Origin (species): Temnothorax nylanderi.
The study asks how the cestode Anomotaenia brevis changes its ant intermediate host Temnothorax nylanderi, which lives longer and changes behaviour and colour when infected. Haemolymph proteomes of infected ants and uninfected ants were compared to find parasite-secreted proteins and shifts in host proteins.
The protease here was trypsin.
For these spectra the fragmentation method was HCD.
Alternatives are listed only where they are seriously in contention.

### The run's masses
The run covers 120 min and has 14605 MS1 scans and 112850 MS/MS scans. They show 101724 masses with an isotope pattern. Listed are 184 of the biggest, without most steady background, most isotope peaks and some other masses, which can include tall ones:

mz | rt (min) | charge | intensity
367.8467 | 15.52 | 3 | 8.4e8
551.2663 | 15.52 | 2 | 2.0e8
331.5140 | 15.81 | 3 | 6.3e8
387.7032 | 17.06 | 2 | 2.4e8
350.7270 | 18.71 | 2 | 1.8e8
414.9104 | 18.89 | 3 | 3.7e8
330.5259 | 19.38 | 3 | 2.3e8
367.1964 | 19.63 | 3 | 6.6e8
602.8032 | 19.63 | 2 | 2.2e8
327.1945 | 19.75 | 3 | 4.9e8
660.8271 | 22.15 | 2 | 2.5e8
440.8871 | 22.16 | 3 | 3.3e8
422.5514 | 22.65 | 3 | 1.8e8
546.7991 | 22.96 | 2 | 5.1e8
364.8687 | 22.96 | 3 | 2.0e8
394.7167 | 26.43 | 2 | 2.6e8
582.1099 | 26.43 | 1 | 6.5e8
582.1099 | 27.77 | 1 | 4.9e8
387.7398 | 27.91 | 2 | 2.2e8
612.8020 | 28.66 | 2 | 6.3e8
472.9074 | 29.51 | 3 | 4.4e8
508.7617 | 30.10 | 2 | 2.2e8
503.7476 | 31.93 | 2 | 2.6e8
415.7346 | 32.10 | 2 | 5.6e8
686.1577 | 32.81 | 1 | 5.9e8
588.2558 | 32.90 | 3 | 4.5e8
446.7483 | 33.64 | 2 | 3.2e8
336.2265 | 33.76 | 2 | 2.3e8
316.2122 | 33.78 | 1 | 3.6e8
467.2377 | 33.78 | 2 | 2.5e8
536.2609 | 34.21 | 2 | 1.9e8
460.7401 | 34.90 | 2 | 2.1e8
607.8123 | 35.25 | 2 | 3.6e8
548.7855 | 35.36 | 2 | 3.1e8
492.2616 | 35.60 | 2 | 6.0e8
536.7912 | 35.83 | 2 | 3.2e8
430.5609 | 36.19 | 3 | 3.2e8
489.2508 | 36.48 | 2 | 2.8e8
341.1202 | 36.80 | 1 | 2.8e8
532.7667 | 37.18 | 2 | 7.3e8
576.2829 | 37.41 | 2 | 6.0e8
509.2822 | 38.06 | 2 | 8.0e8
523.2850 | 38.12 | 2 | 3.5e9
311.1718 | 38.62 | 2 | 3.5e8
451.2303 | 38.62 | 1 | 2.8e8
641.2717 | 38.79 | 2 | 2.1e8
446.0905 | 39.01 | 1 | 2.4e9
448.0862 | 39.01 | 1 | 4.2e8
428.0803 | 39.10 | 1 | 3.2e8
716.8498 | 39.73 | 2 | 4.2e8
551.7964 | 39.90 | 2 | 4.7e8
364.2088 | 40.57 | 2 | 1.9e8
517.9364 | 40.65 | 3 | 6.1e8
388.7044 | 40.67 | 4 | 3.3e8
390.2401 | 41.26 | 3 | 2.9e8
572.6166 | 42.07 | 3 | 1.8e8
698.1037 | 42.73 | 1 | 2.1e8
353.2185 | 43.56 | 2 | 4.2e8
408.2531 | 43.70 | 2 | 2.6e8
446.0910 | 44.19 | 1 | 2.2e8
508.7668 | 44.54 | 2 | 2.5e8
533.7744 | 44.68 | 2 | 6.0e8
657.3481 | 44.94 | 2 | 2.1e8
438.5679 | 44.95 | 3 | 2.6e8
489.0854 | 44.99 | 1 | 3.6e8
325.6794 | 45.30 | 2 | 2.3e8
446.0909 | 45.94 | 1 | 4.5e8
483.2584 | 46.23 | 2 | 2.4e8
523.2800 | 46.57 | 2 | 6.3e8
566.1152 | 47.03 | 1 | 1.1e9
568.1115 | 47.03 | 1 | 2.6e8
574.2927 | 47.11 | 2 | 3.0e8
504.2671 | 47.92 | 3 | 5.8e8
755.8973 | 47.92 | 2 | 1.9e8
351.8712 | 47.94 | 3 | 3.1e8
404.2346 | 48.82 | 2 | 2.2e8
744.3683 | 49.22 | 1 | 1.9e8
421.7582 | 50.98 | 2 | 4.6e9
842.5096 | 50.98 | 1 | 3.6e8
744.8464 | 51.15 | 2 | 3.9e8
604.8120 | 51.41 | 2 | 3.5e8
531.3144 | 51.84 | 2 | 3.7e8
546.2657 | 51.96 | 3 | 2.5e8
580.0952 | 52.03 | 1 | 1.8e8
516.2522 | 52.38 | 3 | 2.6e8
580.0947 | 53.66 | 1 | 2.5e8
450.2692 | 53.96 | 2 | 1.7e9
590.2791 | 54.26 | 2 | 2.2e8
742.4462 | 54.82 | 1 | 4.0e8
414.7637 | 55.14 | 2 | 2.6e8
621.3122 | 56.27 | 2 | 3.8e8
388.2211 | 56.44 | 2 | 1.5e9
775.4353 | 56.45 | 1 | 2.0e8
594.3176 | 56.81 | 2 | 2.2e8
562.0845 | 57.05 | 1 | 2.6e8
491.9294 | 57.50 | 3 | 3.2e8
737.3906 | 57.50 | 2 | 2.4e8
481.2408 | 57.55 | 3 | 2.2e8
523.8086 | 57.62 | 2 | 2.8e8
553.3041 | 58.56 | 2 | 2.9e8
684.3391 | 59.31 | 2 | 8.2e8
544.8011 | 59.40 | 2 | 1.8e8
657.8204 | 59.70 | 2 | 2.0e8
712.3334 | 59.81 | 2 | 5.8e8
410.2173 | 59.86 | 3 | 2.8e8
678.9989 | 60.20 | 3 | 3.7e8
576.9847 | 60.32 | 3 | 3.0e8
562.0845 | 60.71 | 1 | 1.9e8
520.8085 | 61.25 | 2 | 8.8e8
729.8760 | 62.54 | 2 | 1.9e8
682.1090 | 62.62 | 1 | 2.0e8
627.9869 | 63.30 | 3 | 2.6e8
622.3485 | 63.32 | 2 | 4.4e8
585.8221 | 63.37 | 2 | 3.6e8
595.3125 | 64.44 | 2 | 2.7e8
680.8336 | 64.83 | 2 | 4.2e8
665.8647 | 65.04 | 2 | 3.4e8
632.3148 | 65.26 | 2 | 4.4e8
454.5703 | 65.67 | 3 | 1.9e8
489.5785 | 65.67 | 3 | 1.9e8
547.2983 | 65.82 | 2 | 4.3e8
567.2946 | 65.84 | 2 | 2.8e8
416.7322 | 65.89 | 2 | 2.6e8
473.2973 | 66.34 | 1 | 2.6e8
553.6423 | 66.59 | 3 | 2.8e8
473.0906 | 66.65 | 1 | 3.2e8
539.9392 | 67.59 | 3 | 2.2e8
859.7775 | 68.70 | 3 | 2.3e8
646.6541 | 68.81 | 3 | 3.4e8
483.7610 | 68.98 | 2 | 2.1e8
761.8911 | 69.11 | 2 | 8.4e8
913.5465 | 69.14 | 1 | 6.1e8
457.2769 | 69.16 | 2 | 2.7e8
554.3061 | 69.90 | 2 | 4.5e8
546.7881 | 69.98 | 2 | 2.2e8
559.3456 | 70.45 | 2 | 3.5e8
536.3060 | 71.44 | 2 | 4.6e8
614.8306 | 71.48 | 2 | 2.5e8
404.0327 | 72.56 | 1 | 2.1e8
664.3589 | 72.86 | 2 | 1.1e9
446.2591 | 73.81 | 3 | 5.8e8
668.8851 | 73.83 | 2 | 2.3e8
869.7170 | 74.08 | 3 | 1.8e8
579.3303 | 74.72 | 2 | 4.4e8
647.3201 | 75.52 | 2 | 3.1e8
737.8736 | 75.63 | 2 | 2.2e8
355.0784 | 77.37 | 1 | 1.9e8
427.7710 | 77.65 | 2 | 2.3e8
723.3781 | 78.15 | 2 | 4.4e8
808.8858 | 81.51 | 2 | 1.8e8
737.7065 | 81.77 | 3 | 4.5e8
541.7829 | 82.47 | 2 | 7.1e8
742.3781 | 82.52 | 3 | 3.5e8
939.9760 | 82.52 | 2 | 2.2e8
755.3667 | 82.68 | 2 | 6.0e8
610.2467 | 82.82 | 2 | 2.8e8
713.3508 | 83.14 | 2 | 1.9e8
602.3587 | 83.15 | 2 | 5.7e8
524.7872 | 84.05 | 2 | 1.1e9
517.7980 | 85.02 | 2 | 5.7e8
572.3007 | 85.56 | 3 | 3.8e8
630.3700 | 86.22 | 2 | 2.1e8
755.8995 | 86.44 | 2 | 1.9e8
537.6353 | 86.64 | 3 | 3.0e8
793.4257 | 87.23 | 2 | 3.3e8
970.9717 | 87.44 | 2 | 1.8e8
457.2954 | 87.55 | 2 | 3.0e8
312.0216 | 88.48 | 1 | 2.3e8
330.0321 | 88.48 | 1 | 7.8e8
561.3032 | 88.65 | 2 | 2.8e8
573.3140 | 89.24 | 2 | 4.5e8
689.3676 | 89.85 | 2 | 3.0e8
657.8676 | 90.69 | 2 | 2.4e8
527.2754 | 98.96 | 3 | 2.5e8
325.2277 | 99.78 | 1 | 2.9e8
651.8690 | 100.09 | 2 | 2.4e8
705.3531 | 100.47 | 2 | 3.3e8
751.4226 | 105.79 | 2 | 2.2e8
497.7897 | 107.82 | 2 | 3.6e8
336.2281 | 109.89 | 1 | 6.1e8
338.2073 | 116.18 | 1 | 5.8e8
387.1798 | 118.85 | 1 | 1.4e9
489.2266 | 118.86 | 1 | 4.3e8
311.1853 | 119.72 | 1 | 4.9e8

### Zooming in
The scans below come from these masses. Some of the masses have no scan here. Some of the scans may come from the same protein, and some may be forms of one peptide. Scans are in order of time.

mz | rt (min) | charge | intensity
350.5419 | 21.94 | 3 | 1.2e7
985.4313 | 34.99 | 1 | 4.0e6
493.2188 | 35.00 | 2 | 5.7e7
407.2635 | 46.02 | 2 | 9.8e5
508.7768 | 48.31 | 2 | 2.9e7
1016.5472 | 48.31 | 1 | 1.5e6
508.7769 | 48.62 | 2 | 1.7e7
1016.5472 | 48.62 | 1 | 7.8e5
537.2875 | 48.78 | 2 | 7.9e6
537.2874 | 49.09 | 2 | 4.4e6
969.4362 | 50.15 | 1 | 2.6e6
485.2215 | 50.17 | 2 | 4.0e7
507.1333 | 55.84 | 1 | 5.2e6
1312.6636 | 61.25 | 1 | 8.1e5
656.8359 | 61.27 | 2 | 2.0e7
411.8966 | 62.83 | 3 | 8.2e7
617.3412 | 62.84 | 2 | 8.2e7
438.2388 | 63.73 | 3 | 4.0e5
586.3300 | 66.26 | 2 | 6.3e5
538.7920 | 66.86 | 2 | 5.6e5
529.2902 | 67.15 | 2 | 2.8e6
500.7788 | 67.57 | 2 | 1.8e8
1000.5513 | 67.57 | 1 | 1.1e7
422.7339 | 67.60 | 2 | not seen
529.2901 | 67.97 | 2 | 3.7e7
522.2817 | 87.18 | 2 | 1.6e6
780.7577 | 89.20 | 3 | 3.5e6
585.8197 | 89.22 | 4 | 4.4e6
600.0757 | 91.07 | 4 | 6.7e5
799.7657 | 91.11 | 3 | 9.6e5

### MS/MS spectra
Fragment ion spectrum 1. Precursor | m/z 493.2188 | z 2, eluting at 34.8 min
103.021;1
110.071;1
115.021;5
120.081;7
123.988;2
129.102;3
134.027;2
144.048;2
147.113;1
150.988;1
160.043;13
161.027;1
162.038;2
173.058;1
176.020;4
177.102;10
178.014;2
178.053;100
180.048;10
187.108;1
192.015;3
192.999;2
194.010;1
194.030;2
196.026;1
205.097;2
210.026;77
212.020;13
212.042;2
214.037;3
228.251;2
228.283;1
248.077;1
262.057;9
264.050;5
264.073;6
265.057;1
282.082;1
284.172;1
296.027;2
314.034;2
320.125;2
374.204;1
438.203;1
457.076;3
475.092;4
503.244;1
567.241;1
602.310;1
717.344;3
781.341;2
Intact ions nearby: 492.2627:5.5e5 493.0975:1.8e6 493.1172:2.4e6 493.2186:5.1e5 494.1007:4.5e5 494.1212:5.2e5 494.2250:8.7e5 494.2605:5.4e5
Suggested sequence: GFDVESGM[Oxidation]K
Reliability: good, 90%
Identified fragments: 147.113: y_1, 438.203: y_4, 567.241: y_5, 781.341: y_7, 205.097: b_2, 320.125: b_3, 129.102: y_1-18, 374.204: y_4-64, 503.244: y_5-64, 717.344: y_7-64, 177.102: a_2, 120.081: F immonium

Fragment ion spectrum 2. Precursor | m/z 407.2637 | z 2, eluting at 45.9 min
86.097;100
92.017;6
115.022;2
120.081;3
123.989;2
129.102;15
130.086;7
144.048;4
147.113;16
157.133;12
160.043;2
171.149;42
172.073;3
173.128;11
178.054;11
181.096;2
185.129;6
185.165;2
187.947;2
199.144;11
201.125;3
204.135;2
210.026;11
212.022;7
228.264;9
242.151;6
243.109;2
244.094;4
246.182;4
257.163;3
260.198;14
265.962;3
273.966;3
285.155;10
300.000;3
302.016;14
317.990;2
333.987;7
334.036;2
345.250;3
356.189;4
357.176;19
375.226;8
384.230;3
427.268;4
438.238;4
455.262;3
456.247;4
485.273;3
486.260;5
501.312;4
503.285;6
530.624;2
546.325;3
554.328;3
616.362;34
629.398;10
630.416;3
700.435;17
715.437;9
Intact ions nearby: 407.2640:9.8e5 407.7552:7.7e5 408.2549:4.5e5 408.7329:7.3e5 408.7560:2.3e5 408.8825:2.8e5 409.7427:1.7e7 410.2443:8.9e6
Suggested sequence: IAGNLVVK
Reliability: good, 95%
Identified fragments: 147.113: y_1, 246.182: y_2, 345.250: y_3, 629.398: y_6, 700.435: y_7, 185.129: b_2, 242.151: b_3, 356.189: b_4, 129.102: y_1-18, 130.086: y_1-17, 157.133: a_2, 243.109: AGN internal, 285.155: GNL internal, 86.097: L/I immonium

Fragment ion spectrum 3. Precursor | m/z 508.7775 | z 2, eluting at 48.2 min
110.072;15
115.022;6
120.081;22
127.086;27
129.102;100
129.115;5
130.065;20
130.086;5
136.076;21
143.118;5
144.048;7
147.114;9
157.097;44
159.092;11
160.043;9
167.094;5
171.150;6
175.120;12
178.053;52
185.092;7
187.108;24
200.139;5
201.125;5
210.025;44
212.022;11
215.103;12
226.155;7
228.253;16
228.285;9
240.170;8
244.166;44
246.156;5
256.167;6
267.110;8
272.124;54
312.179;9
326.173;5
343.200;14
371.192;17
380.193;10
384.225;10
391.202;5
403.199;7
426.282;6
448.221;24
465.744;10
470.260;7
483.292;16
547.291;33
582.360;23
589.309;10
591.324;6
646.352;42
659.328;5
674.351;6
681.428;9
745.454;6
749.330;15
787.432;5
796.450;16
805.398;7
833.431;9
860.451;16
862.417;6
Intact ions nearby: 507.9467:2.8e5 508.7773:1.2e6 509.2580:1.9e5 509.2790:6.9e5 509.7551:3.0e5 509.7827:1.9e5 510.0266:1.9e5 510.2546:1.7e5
Suggested sequence: GVDVVVGM[Oxidation]PK
Reliability: firm, 99%
Identified fragments: 147.114: y_1, 244.166: y_2, 391.202: y_3, 448.221: y_4, 547.291: y_5, 646.352: y_6, 860.451: y_8, 157.097: b_2, 272.124: b_3, 371.192: b_4, 470.260: b_5, 130.086: y_1-17, 226.155: y_2-18, 384.225: y_4-64, 483.292: y_5-64, 582.360: y_6-64, 681.428: y_7-64, 129.102: a_2, 343.200: a_4, 256.167: VVG internal, 403.199: VVGM[Oxidation] internal

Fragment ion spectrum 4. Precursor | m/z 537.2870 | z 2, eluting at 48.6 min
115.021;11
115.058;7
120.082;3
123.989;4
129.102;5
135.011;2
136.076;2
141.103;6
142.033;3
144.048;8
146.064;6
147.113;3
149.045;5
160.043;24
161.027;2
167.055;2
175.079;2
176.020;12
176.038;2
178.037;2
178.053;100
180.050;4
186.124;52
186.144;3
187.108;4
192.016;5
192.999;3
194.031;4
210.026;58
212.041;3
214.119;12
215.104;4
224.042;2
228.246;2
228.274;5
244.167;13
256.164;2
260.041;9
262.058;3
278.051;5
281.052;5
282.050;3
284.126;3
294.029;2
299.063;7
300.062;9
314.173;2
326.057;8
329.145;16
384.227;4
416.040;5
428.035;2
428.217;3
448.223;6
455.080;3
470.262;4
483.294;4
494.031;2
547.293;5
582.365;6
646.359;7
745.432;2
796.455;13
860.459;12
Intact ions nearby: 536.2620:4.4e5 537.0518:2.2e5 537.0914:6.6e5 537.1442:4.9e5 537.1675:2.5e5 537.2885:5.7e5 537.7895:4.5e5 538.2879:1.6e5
Compared with scan 3, this peptide measures about 57.02 Da heavier. Recurring here: scan 3's y_1, y_2, y_4, y_5, y_6 and y_8. Moved by the same mass: that scan's b_2 to 214.119, b_3 to 329.145, b_4 to 428.217.
Suggested sequence: [Carbamidomethyl]-GVDVVVGM[Oxidation]PK
Reliability: fair, 70%
Close rivals: something unlisted (speculative, 30%)
Identified fragments: 147.113: y_1, 244.167: y_2, 448.223: y_4, 547.293: y_5, 646.359: y_6, 745.432: y_7, 860.459: y_8, 214.119: b_2, 329.145: b_3, 428.217: b_4, 129.102: y_1-18, 384.227: y_4-64, 483.294: y_5-64, 582.365: y_6-64, 796.455: y_8-64, 186.124: a_2, 256.164: VVG internal, 314.173: VDV internal

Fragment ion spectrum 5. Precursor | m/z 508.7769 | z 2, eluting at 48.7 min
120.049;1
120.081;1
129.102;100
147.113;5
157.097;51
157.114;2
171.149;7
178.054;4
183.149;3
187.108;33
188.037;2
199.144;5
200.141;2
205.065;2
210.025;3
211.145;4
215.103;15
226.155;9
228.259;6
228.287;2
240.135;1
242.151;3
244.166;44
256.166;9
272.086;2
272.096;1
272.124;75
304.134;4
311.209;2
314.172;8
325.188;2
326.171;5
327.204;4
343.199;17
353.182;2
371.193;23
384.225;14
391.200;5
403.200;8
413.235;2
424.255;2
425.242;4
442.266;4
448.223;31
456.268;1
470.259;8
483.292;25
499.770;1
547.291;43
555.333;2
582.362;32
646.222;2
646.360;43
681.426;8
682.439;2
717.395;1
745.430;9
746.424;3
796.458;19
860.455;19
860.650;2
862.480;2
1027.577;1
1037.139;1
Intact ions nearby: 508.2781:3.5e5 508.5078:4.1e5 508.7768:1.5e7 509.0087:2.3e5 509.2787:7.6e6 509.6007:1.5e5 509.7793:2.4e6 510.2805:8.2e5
The same precursor as scan 3. The peaks in common include scan 3's b_5, y_1, y_2, y_3, y_4, y_5, y_6 and y_8.
Suggested sequence: GVDVVVGM[Oxidation]PK
Reliability: firm, 99%
Identified fragments: 147.113: y_1, 244.166: y_2, 391.200: y_3, 448.223: y_4, 547.291: y_5, 646.360: y_6, 745.430: y_7, 860.455: y_8, 157.097: b_2, 272.124: b_3, 371.193: b_4, 470.259: b_5, 226.155: y_2-18, 327.204: y_3-64, 384.225: y_4-64, 483.292: y_5-64, 582.362: y_6-64, 681.426: y_7-64, 796.458: y_8-64, 353.182: b_4-18, 129.102: a_2, 343.199: a_4, 442.266: a_5, 499.770: prec-18(2+), 171.149: VV-28 internal, 187.108: VD-28 internal, 199.144: VV internal, 205.065: GM[Oxidation] internal, 215.103: VD internal, 256.166: VVG internal, 304.134: VGM[Oxidation] internal, 314.172: VDV internal, 403.200: VVGM[Oxidation] internal

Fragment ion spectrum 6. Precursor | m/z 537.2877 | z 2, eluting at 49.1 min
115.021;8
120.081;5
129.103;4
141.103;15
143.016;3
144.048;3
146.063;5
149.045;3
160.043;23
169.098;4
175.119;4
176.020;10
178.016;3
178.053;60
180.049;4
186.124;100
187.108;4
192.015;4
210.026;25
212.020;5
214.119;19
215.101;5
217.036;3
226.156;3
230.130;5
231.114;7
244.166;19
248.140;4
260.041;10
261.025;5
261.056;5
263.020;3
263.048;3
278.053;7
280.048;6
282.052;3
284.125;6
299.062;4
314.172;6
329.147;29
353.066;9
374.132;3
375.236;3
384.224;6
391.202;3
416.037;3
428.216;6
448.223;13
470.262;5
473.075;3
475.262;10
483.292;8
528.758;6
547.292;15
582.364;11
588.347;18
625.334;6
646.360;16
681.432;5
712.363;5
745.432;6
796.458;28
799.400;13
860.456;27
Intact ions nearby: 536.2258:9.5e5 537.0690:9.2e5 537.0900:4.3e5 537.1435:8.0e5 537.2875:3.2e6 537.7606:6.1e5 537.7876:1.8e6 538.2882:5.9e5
Compared with scan 3, this peptide measures about 57.02 Da heavier. Recurring here: that scan's y_2, y_3, y_4, y_5, y_6 and y_8. Shifted by that mass: scan 3's b_2 to 214.119, b_3 to 329.147, b_4 to 428.216.
Suggested sequence: [Carbamidomethyl]-GVDVVVGM[Oxidation]PK
Reliability: fair, 70%
Close rivals: something unlisted (speculative, 30%)
Identified fragments: 244.166: y_2, 391.202: y_3, 448.223: y_4, 547.292: y_5, 646.360: y_6, 745.432: y_7, 860.456: y_8, 214.119: b_2, 329.147: b_3, 428.216: b_4, 129.103: y_1-18, 226.156: y_2-18, 384.224: y_4-64, 483.292: y_5-64, 582.364: y_6-64, 681.432: y_7-64, 796.458: y_8-64, 186.124: a_2, 314.172: VDV internal

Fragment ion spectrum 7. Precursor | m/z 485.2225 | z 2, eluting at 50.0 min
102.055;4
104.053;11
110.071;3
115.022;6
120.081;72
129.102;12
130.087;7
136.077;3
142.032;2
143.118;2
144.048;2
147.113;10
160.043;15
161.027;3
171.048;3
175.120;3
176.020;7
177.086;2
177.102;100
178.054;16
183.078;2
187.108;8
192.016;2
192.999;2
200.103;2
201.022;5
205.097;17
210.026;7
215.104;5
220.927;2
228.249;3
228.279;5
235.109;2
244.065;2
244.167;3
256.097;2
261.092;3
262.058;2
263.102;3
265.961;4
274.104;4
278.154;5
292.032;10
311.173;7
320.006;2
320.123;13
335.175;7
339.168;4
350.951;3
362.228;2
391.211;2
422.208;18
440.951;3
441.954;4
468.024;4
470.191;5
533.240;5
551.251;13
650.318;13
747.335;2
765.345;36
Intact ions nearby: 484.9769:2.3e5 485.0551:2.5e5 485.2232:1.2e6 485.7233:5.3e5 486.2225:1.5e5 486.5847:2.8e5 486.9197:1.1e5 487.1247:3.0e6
Compared with scan 1, this peptide measures about 15.99 Da lighter. Shared peaks include scan 1's b_2, b_3 and y_1. Shifted by that mass: scan 1's y_4 to 422.208, y_5 to 551.251, y_7 to 765.345.
Suggested sequence: GFDVESGMK
Reliability: firm, 99%
Identified fragments: 147.113: y_1, 278.154: y_2, 335.175: y_3, 422.208: y_4, 551.251: y_5, 650.318: y_6, 765.345: y_7, 205.097: b_2, 320.123: b_3, 129.102: y_1-18, 130.087: y_1-17, 533.240: y_5-18, 747.335: y_7-18, 177.102: a_2, 187.108: DV-28 internal, 215.104: DV internal, 235.109: FD-28 internal, 263.102: FD internal, 274.104: ESG internal, 102.055: E immonium, 104.053: M immonium, 120.081: F immonium

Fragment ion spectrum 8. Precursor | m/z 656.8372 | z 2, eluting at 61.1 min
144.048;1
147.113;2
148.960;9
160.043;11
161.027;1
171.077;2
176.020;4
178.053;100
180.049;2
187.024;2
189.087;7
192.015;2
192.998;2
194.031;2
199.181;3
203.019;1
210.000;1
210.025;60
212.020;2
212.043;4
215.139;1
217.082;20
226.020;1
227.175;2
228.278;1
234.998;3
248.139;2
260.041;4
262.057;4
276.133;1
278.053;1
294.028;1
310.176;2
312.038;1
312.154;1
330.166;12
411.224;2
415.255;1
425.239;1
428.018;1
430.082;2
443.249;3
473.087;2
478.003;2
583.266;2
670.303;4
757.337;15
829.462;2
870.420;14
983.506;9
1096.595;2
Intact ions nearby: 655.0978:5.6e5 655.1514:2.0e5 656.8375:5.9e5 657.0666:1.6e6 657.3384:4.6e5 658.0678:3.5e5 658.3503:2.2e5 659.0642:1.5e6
Suggested sequence: SEILLSSGDTYK
Reliability: firm, 99%
Identified fragments: 147.113: y_1, 310.176: y_2, 411.224: y_3, 583.266: y_5, 670.303: y_6, 757.337: y_7, 870.420: y_8, 983.506: y_9, 1096.595: y_10, 217.082: b_2, 330.166: b_3, 443.249: b_4, 312.154: b_3-18, 425.239: b_4-18, 189.087: a_2, 415.255: a_4

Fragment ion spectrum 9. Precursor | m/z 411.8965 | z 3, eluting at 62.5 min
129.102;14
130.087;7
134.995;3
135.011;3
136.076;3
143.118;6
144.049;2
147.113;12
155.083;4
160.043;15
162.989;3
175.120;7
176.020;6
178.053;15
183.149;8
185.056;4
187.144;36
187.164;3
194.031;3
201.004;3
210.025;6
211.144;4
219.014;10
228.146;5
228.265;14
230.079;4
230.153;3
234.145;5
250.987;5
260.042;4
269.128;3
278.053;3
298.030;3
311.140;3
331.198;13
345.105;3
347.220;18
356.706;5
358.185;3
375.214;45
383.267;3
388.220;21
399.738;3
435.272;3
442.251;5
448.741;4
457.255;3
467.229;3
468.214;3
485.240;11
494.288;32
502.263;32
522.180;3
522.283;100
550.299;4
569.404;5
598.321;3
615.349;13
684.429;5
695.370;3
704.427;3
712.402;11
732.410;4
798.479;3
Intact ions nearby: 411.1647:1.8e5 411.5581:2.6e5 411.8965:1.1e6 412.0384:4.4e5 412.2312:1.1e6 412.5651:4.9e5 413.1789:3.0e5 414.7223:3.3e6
Suggested sequence: RAFFPLNGPSK
Reliability: firm, 99%
Identified fragments: 147.113: y_1, 234.145: y_2, 331.198: y_3, 388.220: y_4, 502.263: y_5, 615.349: y_6, 712.402: y_7, 356.706: y_7(2+), 228.146: b_2, 375.214: b_3, 522.283: b_4, 129.102: y_1-18, 130.087: y_1-17, 485.240: y_5-17, 598.321: y_6-17, 695.370: y_7-17, 358.185: b_3-17, 347.220: a_3, 494.288: a_4, 155.083: GP internal, 183.149: PL-28 internal, 211.144: PL internal

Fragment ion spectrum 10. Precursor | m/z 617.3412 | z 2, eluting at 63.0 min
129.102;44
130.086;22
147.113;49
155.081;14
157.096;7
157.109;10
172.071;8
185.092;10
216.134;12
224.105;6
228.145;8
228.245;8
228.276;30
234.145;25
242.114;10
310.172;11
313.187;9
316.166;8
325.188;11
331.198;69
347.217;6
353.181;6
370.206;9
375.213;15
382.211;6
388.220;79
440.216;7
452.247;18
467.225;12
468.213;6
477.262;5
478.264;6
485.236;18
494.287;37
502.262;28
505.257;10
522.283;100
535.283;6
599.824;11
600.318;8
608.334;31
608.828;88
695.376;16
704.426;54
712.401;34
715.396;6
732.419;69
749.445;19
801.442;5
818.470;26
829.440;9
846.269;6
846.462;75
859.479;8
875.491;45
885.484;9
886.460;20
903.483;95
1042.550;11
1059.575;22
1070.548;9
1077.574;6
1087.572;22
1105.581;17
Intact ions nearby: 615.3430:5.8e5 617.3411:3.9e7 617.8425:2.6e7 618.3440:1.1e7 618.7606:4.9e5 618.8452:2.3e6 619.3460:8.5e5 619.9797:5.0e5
The same neutral mass as scan 9, in a different charge state and at about the same time. Shared peaks include scan 9's b_3, b_4, y_1, y_2, y_3, y_4, y_5 and y_7.
Suggested sequence: RAFFPLNGPSK
Reliability: firm, 99%
Identified fragments: 147.113: y_1, 234.145: y_2, 331.198: y_3, 388.220: y_4, 502.262: y_5, 712.401: y_7, 1077.574: y_10, 228.145: b_2, 375.213: b_3, 522.283: b_4, 310.172: b_5(2+), 732.419: b_6, 846.462: b_7, 903.483: b_8, 452.247: b_8(2+), 1087.572: b_10, 129.102: y_1-18, 130.086: y_1-17, 216.134: y_2-18, 313.187: y_3-18, 370.206: y_4-18, 485.236: y_5-17, 695.376: y_7-17, 505.257: b_4-17, 715.396: b_6-17, 829.440: b_7-17, 886.460: b_8-17, 1070.548: b_10-17, 535.283: b_10-18(2+), 347.217: a_3, 494.287: a_4, 704.426: a_6, 818.470: a_7, 875.491: a_8, 1059.575: a_10, 608.334: prec-18(2+), 608.828: prec-17(2+), 155.081: GP internal, 157.096: PS-28 internal, 172.071: NG internal, 185.092: PS internal, 224.105: GPS-18 internal, 242.114: GPS internal, 325.188: PLN internal, 382.211: PLNG internal

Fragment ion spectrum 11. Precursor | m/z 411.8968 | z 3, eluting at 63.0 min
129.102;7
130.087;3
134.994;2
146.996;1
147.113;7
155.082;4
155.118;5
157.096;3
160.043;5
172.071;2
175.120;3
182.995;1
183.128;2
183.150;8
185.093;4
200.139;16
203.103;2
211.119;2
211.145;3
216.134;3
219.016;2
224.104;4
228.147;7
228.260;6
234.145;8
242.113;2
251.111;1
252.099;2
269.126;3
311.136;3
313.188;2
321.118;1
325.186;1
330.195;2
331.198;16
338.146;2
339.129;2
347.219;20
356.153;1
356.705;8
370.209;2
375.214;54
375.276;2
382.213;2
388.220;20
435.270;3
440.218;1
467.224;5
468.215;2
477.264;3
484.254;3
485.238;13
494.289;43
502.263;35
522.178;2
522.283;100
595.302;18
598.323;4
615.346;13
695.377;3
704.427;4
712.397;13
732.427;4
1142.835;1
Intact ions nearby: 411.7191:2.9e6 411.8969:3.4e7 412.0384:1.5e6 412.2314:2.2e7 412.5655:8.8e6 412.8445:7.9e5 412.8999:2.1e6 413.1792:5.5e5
Same neutral mass as scan 10, in a different charge state and at about the same time. Recurring here: scan 10's b_4, b_6, y_1, y_2, y_3, y_4, y_5 and y_7.
Suggested sequence: RAFFPLNGPSK
Reliability: firm, 99%
Identified fragments: 147.113: y_1, 234.145: y_2, 331.198: y_3, 388.220: y_4, 502.263: y_5, 615.346: y_6, 712.397: y_7, 356.705: y_7(2+), 228.147: b_2, 375.214: b_3, 522.283: b_4, 732.427: b_6, 129.102: y_1-18, 130.087: y_1-17, 216.134: y_2-18, 313.188: y_3-18, 157.096: y_3-18(2+), 370.209: y_4-18, 484.254: y_5-18, 485.238: y_5-17, 598.323: y_6-17, 695.377: y_7-17, 211.119: b_2-17, 347.219: a_3, 494.289: a_4, 704.427: a_6, 155.082: GP internal, 172.071: NG internal, 183.150: PL-28 internal, 185.093: PS internal, 211.145: PL internal, 224.104: GPS-18 internal, 242.113: GPS internal, 269.126: NGP internal, 325.186: PLN internal

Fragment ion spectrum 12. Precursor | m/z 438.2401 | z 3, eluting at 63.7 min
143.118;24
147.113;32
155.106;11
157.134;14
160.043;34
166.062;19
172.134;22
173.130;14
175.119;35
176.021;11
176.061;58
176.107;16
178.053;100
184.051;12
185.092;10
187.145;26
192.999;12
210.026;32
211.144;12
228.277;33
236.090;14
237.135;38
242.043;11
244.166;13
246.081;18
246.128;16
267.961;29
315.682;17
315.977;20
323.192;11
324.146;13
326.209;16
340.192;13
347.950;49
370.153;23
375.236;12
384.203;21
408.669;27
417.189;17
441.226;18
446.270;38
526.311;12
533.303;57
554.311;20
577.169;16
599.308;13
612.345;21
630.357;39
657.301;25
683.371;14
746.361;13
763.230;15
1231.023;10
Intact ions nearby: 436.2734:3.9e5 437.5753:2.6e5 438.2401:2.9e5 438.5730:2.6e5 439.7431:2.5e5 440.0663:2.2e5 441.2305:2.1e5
Suggested sequence: VHFGLEPSASIR
Reliability: firm, 99%
Identified fragments: 175.119: y_1, 375.236: y_3, 446.270: y_4, 533.303: y_5, 630.357: y_6, 315.682: y_6(2+), 237.135: b_2, 384.203: b_3, 441.226: b_4, 554.311: b_5, 612.345: y_6-18, 526.311: a_5

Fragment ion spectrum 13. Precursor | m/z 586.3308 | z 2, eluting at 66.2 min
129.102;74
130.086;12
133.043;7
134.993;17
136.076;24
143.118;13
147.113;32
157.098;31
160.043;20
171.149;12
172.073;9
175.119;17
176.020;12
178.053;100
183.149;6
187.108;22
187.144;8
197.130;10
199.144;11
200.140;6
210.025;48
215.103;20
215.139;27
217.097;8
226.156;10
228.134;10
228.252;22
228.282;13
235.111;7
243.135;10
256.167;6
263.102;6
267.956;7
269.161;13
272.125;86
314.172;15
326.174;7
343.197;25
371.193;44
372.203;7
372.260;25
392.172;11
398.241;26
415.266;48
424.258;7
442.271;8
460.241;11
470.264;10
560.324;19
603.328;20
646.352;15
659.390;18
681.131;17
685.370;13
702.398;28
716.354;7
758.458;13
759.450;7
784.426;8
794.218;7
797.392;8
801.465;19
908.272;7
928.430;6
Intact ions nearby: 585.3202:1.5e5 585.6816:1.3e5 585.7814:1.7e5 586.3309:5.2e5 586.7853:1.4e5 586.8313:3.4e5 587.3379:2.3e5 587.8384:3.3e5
Relative to scan 3, the neutral mass is about 155.11 Da heavier. The peaks in common include that scan's b_2, b_3, b_4, b_5 and y_1. Moved by the same mass: that scan's y_4 to 603.328 (y_5 here), y_5 to 702.398 (y_6 here), y_6 to 801.465 (y_7 here).
Suggested sequence: GVDVVVGMPK[Carbamyl]K
Reliability: good, 90%
Identified fragments: 147.113: y_1, 415.266: y_3, 603.328: y_5, 702.398: y_6, 801.465: y_7, 157.098: b_2, 272.125: b_3, 371.193: b_4, 470.264: b_5, 130.086: y_1-17, 398.241: y_3-17, 685.370: y_6-17, 129.102: a_2, 343.197: a_4, 256.167: VVG internal, 314.172: VDV internal

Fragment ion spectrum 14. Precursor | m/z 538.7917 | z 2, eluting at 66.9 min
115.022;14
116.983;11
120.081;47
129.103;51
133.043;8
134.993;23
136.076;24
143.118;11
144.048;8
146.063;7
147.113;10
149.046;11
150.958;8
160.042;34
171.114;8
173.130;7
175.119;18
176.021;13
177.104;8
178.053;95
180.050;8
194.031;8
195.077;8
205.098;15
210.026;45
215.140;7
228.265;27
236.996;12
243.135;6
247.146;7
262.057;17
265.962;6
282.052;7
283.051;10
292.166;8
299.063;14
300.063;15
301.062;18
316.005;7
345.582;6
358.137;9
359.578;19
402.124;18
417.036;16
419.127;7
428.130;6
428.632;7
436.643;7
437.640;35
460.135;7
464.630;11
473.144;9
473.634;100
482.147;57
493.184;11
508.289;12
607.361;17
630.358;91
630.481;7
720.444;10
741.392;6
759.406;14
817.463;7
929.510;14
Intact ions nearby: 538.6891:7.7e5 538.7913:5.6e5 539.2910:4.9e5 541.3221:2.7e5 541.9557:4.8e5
Compared with scan 12, the neutral mass is about 236.13 Da lighter. Shared peaks include that scan's y_1 and y_6. Moved by the same mass: that scan's b_4 to 205.098 (b_2 here).
Suggested sequence: FGLEPSASIR
Reliability: firm, 99%
Identified fragments: 175.119: y_1, 630.358: y_6, 759.406: y_7, 929.510: y_9, 205.098: b_2, 741.392: y_7-18, 177.104: a_2, 120.081: F immonium

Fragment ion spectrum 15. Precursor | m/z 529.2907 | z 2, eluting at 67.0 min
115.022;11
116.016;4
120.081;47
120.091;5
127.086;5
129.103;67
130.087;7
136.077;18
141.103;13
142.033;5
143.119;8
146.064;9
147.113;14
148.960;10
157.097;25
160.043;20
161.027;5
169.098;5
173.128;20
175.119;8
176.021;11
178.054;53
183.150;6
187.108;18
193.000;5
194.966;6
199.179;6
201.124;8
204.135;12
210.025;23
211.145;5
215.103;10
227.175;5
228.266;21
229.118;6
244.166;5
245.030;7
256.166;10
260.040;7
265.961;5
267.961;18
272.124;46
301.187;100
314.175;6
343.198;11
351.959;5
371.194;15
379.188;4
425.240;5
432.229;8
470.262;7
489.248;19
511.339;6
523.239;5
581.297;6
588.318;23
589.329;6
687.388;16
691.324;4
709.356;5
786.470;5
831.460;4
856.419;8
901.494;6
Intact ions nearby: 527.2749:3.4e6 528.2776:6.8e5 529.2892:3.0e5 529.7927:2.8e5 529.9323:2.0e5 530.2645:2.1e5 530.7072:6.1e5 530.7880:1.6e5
Against scan 3, the neutral mass is about 41.03 Da heavier. Recurring here: scan 3's b_2, b_3, b_4, b_5, y_1 and y_2. Moved by the same mass: that scan's y_3 to 432.229, y_4 to 489.248, y_5 to 588.318, y_6 to 687.388, y_8 to 901.494.
Suggested sequence: GVDVVVGM[Carbamidomethyl]PK
Reliability: tentative, 60%
Close rivals: GVDVVVGMPK[Carbamidomethyl] (speculative, 5%); something unlisted (speculative, 35%)
Identified fragments, assuming the first: 147.113: y_1, 244.166: y_2, 432.229: y_3, 489.248: y_4, 588.318: y_5, 687.388: y_6, 901.494: y_8, 157.097: b_2, 272.124: b_3, 371.194: b_4, 470.262: b_5, 130.087: y_1-17, 129.103: a_2, 343.198: a_4, 256.166: VVG internal, 314.175: VDV internal

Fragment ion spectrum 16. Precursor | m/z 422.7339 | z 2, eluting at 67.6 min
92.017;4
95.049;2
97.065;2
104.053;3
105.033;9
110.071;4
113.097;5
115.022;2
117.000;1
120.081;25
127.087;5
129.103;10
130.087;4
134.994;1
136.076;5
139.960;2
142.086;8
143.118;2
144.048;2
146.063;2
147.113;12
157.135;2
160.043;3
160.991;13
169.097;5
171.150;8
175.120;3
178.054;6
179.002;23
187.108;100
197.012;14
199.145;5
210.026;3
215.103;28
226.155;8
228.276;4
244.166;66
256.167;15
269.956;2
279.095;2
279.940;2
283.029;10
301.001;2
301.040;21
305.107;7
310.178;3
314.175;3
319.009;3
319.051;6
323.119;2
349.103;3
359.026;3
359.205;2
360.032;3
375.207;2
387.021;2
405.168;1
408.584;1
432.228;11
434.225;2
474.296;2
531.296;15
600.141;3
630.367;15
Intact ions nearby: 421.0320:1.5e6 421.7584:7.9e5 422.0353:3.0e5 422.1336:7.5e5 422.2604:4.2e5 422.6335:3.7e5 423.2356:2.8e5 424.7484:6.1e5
Against scan 5, this peptide measures about 172.09 Da lighter. Shared peaks include scan 5's y_1 and y_2. Shifted by that mass: that scan's y_5 to 375.207 (y_3 here).
Suggested sequence: DVVVGMPK
Reliability: firm, 99%
Identified fragments: 147.113: y_1, 244.166: y_2, 375.207: y_3, 432.228: y_4, 531.296: y_5, 630.367: y_6, 215.103: b_2, 314.175: b_3, 129.103: y_1-18, 130.087: y_1-17, 226.155: y_2-18, 187.108: a_2, 171.150: VV-28 internal, 199.145: VV internal, 256.167: VVG internal, 104.053: M immonium

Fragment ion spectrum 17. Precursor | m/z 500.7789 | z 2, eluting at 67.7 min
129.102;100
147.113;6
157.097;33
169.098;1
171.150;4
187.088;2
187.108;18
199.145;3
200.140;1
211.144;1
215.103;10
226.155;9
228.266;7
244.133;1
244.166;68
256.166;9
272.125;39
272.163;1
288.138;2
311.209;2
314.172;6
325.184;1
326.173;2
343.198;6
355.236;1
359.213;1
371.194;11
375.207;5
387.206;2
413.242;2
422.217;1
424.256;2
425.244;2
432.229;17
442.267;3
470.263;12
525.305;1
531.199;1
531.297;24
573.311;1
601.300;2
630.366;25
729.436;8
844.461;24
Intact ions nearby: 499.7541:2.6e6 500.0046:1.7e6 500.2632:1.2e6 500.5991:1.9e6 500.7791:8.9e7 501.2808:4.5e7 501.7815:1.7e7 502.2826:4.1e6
Against scan 5, the neutral mass is about 16.00 Da lighter. The peaks in common include scan 5's b_2, b_3, b_4, b_5, y_1 and y_2. Moved by the same mass: that scan's y_3 to 375.207, y_4 to 432.229, y_5 to 531.297, y_6 to 630.366, y_7 to 729.436.
Suggested sequence: GVDVVVGMPK
Reliability: firm, 99%
Identified fragments: 147.113: y_1, 244.166: y_2, 375.207: y_3, 432.229: y_4, 531.297: y_5, 630.366: y_6, 729.436: y_7, 844.461: y_8, 157.097: b_2, 272.125: b_3, 371.194: b_4, 470.263: b_5, 226.155: y_2-18, 129.102: a_2, 343.198: a_4, 442.267: a_5, 171.150: VV-28 internal, 187.108: VD-28 internal, 199.145: VV internal, 215.103: VD internal, 256.166: VVG internal, 288.138: VGM internal, 314.172: VDV internal, 355.236: VVVG internal, 387.206: VVGM internal, 413.242: VDVV internal

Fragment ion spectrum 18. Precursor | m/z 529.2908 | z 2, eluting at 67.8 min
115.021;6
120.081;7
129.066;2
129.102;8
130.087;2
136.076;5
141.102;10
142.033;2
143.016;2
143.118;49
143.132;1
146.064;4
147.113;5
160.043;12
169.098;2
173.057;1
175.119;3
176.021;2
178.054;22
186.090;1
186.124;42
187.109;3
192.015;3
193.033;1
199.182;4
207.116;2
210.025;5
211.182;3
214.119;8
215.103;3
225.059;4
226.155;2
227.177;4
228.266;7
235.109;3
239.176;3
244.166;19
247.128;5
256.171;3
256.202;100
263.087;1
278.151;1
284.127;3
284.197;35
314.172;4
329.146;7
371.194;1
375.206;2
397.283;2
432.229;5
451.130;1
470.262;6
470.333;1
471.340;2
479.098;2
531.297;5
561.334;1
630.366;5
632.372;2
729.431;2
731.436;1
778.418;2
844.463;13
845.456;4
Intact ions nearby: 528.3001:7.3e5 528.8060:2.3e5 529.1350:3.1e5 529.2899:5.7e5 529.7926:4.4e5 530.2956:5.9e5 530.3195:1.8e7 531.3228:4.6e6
Compared with scan 17, the neutral mass is about 57.02 Da heavier. Shared peaks include scan 17's y_1, y_2, y_3, y_4, y_5, y_6, y_7 and y_8. Moved by the same mass: that scan's b_2 to 214.119, b_3 to 329.146.
Suggested sequence: [Carbamidomethyl]-GVDVVVGMPK
Reliability: fair, 70%
Close rivals: something unlisted (speculative, 30%)
Identified fragments: 147.113: y_1, 244.166: y_2, 375.206: y_3, 432.229: y_4, 531.297: y_5, 630.366: y_6, 729.431: y_7, 844.463: y_8, 214.119: b_2, 329.146: b_3, 129.102: y_1-18, 130.087: y_1-17, 226.155: y_2-18, 186.124: a_2, 314.172: VDV internal

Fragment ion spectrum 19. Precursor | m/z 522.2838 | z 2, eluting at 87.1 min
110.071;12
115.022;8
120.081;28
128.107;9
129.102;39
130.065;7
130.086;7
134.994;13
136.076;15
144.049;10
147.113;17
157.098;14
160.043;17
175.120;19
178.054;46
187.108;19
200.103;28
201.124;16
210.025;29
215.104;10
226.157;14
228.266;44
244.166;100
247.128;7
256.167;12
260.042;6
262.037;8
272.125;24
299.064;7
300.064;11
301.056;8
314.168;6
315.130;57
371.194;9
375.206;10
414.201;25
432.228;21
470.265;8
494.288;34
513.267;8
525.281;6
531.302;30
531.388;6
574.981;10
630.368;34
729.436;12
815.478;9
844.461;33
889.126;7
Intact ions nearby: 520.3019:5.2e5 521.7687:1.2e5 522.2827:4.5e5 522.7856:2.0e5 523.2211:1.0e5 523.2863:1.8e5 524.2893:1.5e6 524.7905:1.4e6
Compared with scan 17, this peptide measures about 43.01 Da heavier. Recurring here: that scan's y_1, y_2, y_3, y_4, y_5, y_6, y_7 and y_8. Moved by the same mass: scan 17's b_2 to 200.103, b_3 to 315.130, b_4 to 414.201, b_5 to 513.267.
Suggested sequence: [Carbamyl]-GVDVVVGMPK
Reliability: good, 90%
Identified fragments: 147.113: y_1, 244.166: y_2, 375.206: y_3, 432.228: y_4, 531.302: y_5, 630.368: y_6, 729.436: y_7, 844.461: y_8, 200.103: b_2, 315.130: b_3, 414.201: b_4, 513.267: b_5, 129.102: y_1-18, 130.086: y_1-17, 226.157: y_2-18, 157.098: VG internal, 187.108: VD-28 internal, 215.104: VD internal, 256.167: VVG internal

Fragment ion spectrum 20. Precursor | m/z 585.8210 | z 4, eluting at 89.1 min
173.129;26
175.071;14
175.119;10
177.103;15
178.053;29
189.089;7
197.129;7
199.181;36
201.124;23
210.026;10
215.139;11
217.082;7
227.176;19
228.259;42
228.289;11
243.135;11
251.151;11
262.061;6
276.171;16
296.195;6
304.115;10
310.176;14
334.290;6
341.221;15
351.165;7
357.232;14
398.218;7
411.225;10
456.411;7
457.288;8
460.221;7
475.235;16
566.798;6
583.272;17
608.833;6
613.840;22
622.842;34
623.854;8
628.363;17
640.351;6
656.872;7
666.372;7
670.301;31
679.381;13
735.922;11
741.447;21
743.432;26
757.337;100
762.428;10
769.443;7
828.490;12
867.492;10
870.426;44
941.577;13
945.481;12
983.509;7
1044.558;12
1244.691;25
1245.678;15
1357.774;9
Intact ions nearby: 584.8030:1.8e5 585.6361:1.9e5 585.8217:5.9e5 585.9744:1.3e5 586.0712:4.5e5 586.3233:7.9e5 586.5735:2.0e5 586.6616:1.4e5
Against scan 8, this peptide measures about 1027.60 Da heavier. Shared peaks include scan 8's y_2, y_3, y_5, y_6, y_7, y_8 and y_9. Shifted by that mass: scan 8's b_2 to 1244.691 (b_11 here), b_3 to 1357.774 (b_12 here).
Suggested sequence: KKEELISISSEILLSSGDTYK
Reliability: firm, 99%
Identified fragments: 310.176: y_2, 411.225: y_3, 583.272: y_5, 670.301: y_6, 757.337: y_7, 870.426: y_8, 983.509: y_9, 628.363: b_5, 741.447: b_6, 828.490: b_7, 941.577: b_8, 1244.691: b_11, 622.842: b_11(2+), 1357.774: b_12, 679.381: b_12(2+), 735.922: b_13(2+), 613.840: b_11-18(2+), 173.129: IS-28 internal, 175.071: SS internal, 189.089: SE-28 internal, 199.181: LI-28 internal, 201.124: IS internal, 215.139: EL-28 internal, 217.082: SE internal, 227.176: LI internal, 243.135: EL internal, 304.115: SSE internal

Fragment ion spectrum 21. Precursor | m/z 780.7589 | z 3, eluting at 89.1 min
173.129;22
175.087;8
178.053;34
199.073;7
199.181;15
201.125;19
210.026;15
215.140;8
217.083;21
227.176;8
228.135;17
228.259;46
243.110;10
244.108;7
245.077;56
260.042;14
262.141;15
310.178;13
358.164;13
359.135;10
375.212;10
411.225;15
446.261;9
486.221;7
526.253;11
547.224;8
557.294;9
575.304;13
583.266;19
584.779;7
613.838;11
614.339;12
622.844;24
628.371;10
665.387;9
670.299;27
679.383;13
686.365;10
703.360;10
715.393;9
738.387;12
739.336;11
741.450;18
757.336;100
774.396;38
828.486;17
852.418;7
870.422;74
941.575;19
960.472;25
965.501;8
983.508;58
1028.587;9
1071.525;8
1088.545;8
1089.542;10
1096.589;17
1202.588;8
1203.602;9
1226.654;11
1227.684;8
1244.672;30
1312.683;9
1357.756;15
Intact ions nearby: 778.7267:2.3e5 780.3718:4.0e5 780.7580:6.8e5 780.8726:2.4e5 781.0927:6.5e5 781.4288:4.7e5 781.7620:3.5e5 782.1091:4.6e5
The same neutral mass as scan 20, at another charge and at about the same time. Shared peaks include that scan's b_12(2+), y_2, y_3, y_5, y_6, y_7, y_8 and y_9.
Suggested sequence: KKEELISISSEILLSSGDTYK
Reliability: firm, 99%
Identified fragments: 310.178: y_2, 411.225: y_3, 526.253: y_4, 583.266: y_5, 670.299: y_6, 757.336: y_7, 870.422: y_8, 983.508: y_9, 1096.589: y_10, 1312.683: y_12, 628.371: b_5, 741.450: b_6, 828.486: b_7, 941.575: b_8, 1028.587: b_9, 1244.672: b_11, 622.844: b_11(2+), 1357.756: b_12, 679.383: b_12(2+), 739.336: y_7-18, 852.418: y_8-18, 965.501: y_9-18, 1226.654: b_11-18, 613.838: b_11-18(2+), 614.339: b_11-17(2+), 173.129: IS-28 internal, 199.073: SE-18 internal, 199.181: LI-28 internal, 201.125: IS internal, 217.083: SE internal, 227.176: LI internal

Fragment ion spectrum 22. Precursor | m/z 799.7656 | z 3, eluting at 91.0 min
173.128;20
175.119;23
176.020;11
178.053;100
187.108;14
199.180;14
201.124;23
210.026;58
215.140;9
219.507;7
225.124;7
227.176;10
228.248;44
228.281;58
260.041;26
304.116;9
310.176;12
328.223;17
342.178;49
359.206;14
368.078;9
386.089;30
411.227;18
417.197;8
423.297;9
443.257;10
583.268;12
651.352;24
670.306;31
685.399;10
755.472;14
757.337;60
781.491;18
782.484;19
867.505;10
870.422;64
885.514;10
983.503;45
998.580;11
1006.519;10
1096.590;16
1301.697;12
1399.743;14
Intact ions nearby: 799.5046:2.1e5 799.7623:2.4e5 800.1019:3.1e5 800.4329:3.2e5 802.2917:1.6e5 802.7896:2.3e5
Suggested sequence: [Carbamidomethyl]-KKEELISISSEILLSSGDTYK
Reliability: tentative, 40%
Close rivals: KKEE[Carbamidomethyl]LISISSEILLSSGDTYK (speculative, 15%); KKE[Carbamidomethyl]ELISISSEILLSSGDTYK (speculative, 5%); something unlisted (tentative, 40%)
Identified fragments, assuming the first: 310.176: y_2, 411.227: y_3, 583.268: y_5, 670.306: y_6, 757.337: y_7, 870.422: y_8, 983.503: y_9, 1096.590: y_10, 443.257: b_3, 885.514: b_7, 998.580: b_8, 1301.697: b_11, 651.352: b_11(2+), 867.505: b_7-18, 304.116: SSE internal, 417.197: ISSE internal

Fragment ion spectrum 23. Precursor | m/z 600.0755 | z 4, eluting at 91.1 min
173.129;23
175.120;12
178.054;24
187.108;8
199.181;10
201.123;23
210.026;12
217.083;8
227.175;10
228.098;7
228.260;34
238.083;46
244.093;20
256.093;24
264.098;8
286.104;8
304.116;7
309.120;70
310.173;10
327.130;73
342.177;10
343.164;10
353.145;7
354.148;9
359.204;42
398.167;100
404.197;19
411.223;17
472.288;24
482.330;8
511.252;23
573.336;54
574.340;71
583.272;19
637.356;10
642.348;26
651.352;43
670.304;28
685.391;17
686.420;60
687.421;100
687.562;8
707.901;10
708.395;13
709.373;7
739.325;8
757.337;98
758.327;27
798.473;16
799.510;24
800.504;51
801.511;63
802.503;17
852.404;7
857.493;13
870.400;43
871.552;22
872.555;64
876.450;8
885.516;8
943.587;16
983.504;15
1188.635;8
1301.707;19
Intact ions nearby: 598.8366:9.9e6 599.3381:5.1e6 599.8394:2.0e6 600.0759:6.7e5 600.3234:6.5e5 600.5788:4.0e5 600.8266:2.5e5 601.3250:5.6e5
Suggested sequence: KKEE[Carbamidomethyl]LISISSEILLSSGDTYK
Reliability: speculative, 20%
Close rivals: KKE[Carbamidomethyl]ELISISSEILLSSGDTYK (speculative, 20%); [Carbamidomethyl]-KKEELISISSEILLSSGDTYK (speculative, 15%); KK[Carbamidomethyl]EELISISSEILLSSGDTYK (speculative, 10%); something unlisted (speculative, 35%)
Identified fragments, assuming the first: 310.173: y_2, 411.223: y_3, 583.272: y_5, 670.304: y_6, 757.337: y_7, 983.504: y_9, 685.391: b_5, 798.473: b_6, 885.516: b_7, 1301.707: b_11, 651.352: b_11(2+), 707.901: b_12(2+), 739.325: y_7-18, 852.404: y_8-18, 642.348: b_11-18(2+), 286.104: SSE-18 internal, 304.116: SSE internal

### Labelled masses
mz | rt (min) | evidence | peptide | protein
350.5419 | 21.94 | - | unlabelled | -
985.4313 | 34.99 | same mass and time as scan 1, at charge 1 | GFDVESGM[Oxidation]K | Apolipophorins (A0A4S2KSG0)
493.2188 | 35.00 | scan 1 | GFDVESGM[Oxidation]K | Apolipophorins (A0A4S2KSG0)
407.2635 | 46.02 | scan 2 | IAGNLVVK | Apolipophorins (A0A4S2KSG0)
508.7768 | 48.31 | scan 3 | GVDVVVGM[Oxidation]PK | Apolipophorins (A0A4S2KSG0)
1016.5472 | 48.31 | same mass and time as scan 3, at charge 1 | GVDVVVGM[Oxidation]PK | Apolipophorins (A0A4S2KSG0)
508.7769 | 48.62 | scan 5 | GVDVVVGM[Oxidation]PK | Apolipophorins (A0A4S2KSG0)
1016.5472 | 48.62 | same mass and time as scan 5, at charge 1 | GVDVVVGM[Oxidation]PK | Apolipophorins (A0A4S2KSG0)
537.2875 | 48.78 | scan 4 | [Carbamidomethyl]-GVDVVVGM[Oxidation]PK (uncertain) | Apolipophorins (A0A4S2KSG0), if the peptide is right
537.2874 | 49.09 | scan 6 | [Carbamidomethyl]-GVDVVVGM[Oxidation]PK (uncertain) | Apolipophorins (A0A4S2KSG0), if the peptide is right
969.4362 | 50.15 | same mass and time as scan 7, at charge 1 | GFDVESGMK | Apolipophorins (A0A4S2KSG0)
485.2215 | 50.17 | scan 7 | GFDVESGMK | Apolipophorins (A0A4S2KSG0)
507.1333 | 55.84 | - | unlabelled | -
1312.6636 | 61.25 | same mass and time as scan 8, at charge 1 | SEILLSSGDTYK | Apolipophorins (A0A4S2KSG0)
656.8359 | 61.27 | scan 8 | SEILLSSGDTYK | Apolipophorins (A0A4S2KSG0)
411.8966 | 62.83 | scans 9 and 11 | RAFFPLNGPSK | Apolipophorins (A0A4S2KSG0)
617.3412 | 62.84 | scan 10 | RAFFPLNGPSK | Apolipophorins (A0A4S2KSG0)
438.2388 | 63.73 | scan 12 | VHFGLEPSASIR | Apolipophorins (A0A4S2KSG0)
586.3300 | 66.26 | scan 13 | GVDVVVGMPK[Carbamyl]K | Apolipophorins (A0A4S2KSG0)
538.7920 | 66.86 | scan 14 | FGLEPSASIR | Apolipophorins (A0A4S2KSG0)
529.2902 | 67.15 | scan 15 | GVDVVVGM[Carbamidomethyl]PK (uncertain) | Apolipophorins (A0A4S2KSG0), if the peptide is right
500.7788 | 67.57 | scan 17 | GVDVVVGMPK | Apolipophorins (A0A4S2KSG0)
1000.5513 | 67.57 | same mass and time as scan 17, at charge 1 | GVDVVVGMPK | Apolipophorins (A0A4S2KSG0)
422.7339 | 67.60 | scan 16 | DVVVGMPK | Apolipophorins (A0A4S2KSG0)
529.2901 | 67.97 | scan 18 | [Carbamidomethyl]-GVDVVVGMPK (uncertain) | Apolipophorins (A0A4S2KSG0), if the peptide is right
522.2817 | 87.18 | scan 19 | [Carbamyl]-GVDVVVGMPK | Apolipophorins (A0A4S2KSG0)
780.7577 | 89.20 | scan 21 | KKEELISISSEILLSSGDTYK | Apolipophorins (A0A4S2KSG0)
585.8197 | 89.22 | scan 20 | KKEELISISSEILLSSGDTYK | Apolipophorins (A0A4S2KSG0)
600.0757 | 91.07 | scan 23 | KKEE[Carbamidomethyl]LISISSEILLSSGDTYK (only a guess) | Apolipophorins (A0A4S2KSG0), if the peptide is right
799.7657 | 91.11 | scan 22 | [Carbamidomethyl]-KKEELISISSEILLSSGDTYK (only a guess) | Apolipophorins (A0A4S2KSG0), if the peptide is right

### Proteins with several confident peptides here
- Scans 1, 2, 3, 5, 7, 8, 9, 10, 11, 12, 13, 14, 16, 17, 19, 20 and 21: 10 peptides of Apolipophorins (DBV15_00558, A0A4S2KSG0, Temnothorax longispinosus). These scans cover residues 898-926, 948-978 and 1020-1030 of its 3437 residues. Scans 4, 6, 15, 18, 22 and 23 may belong here too.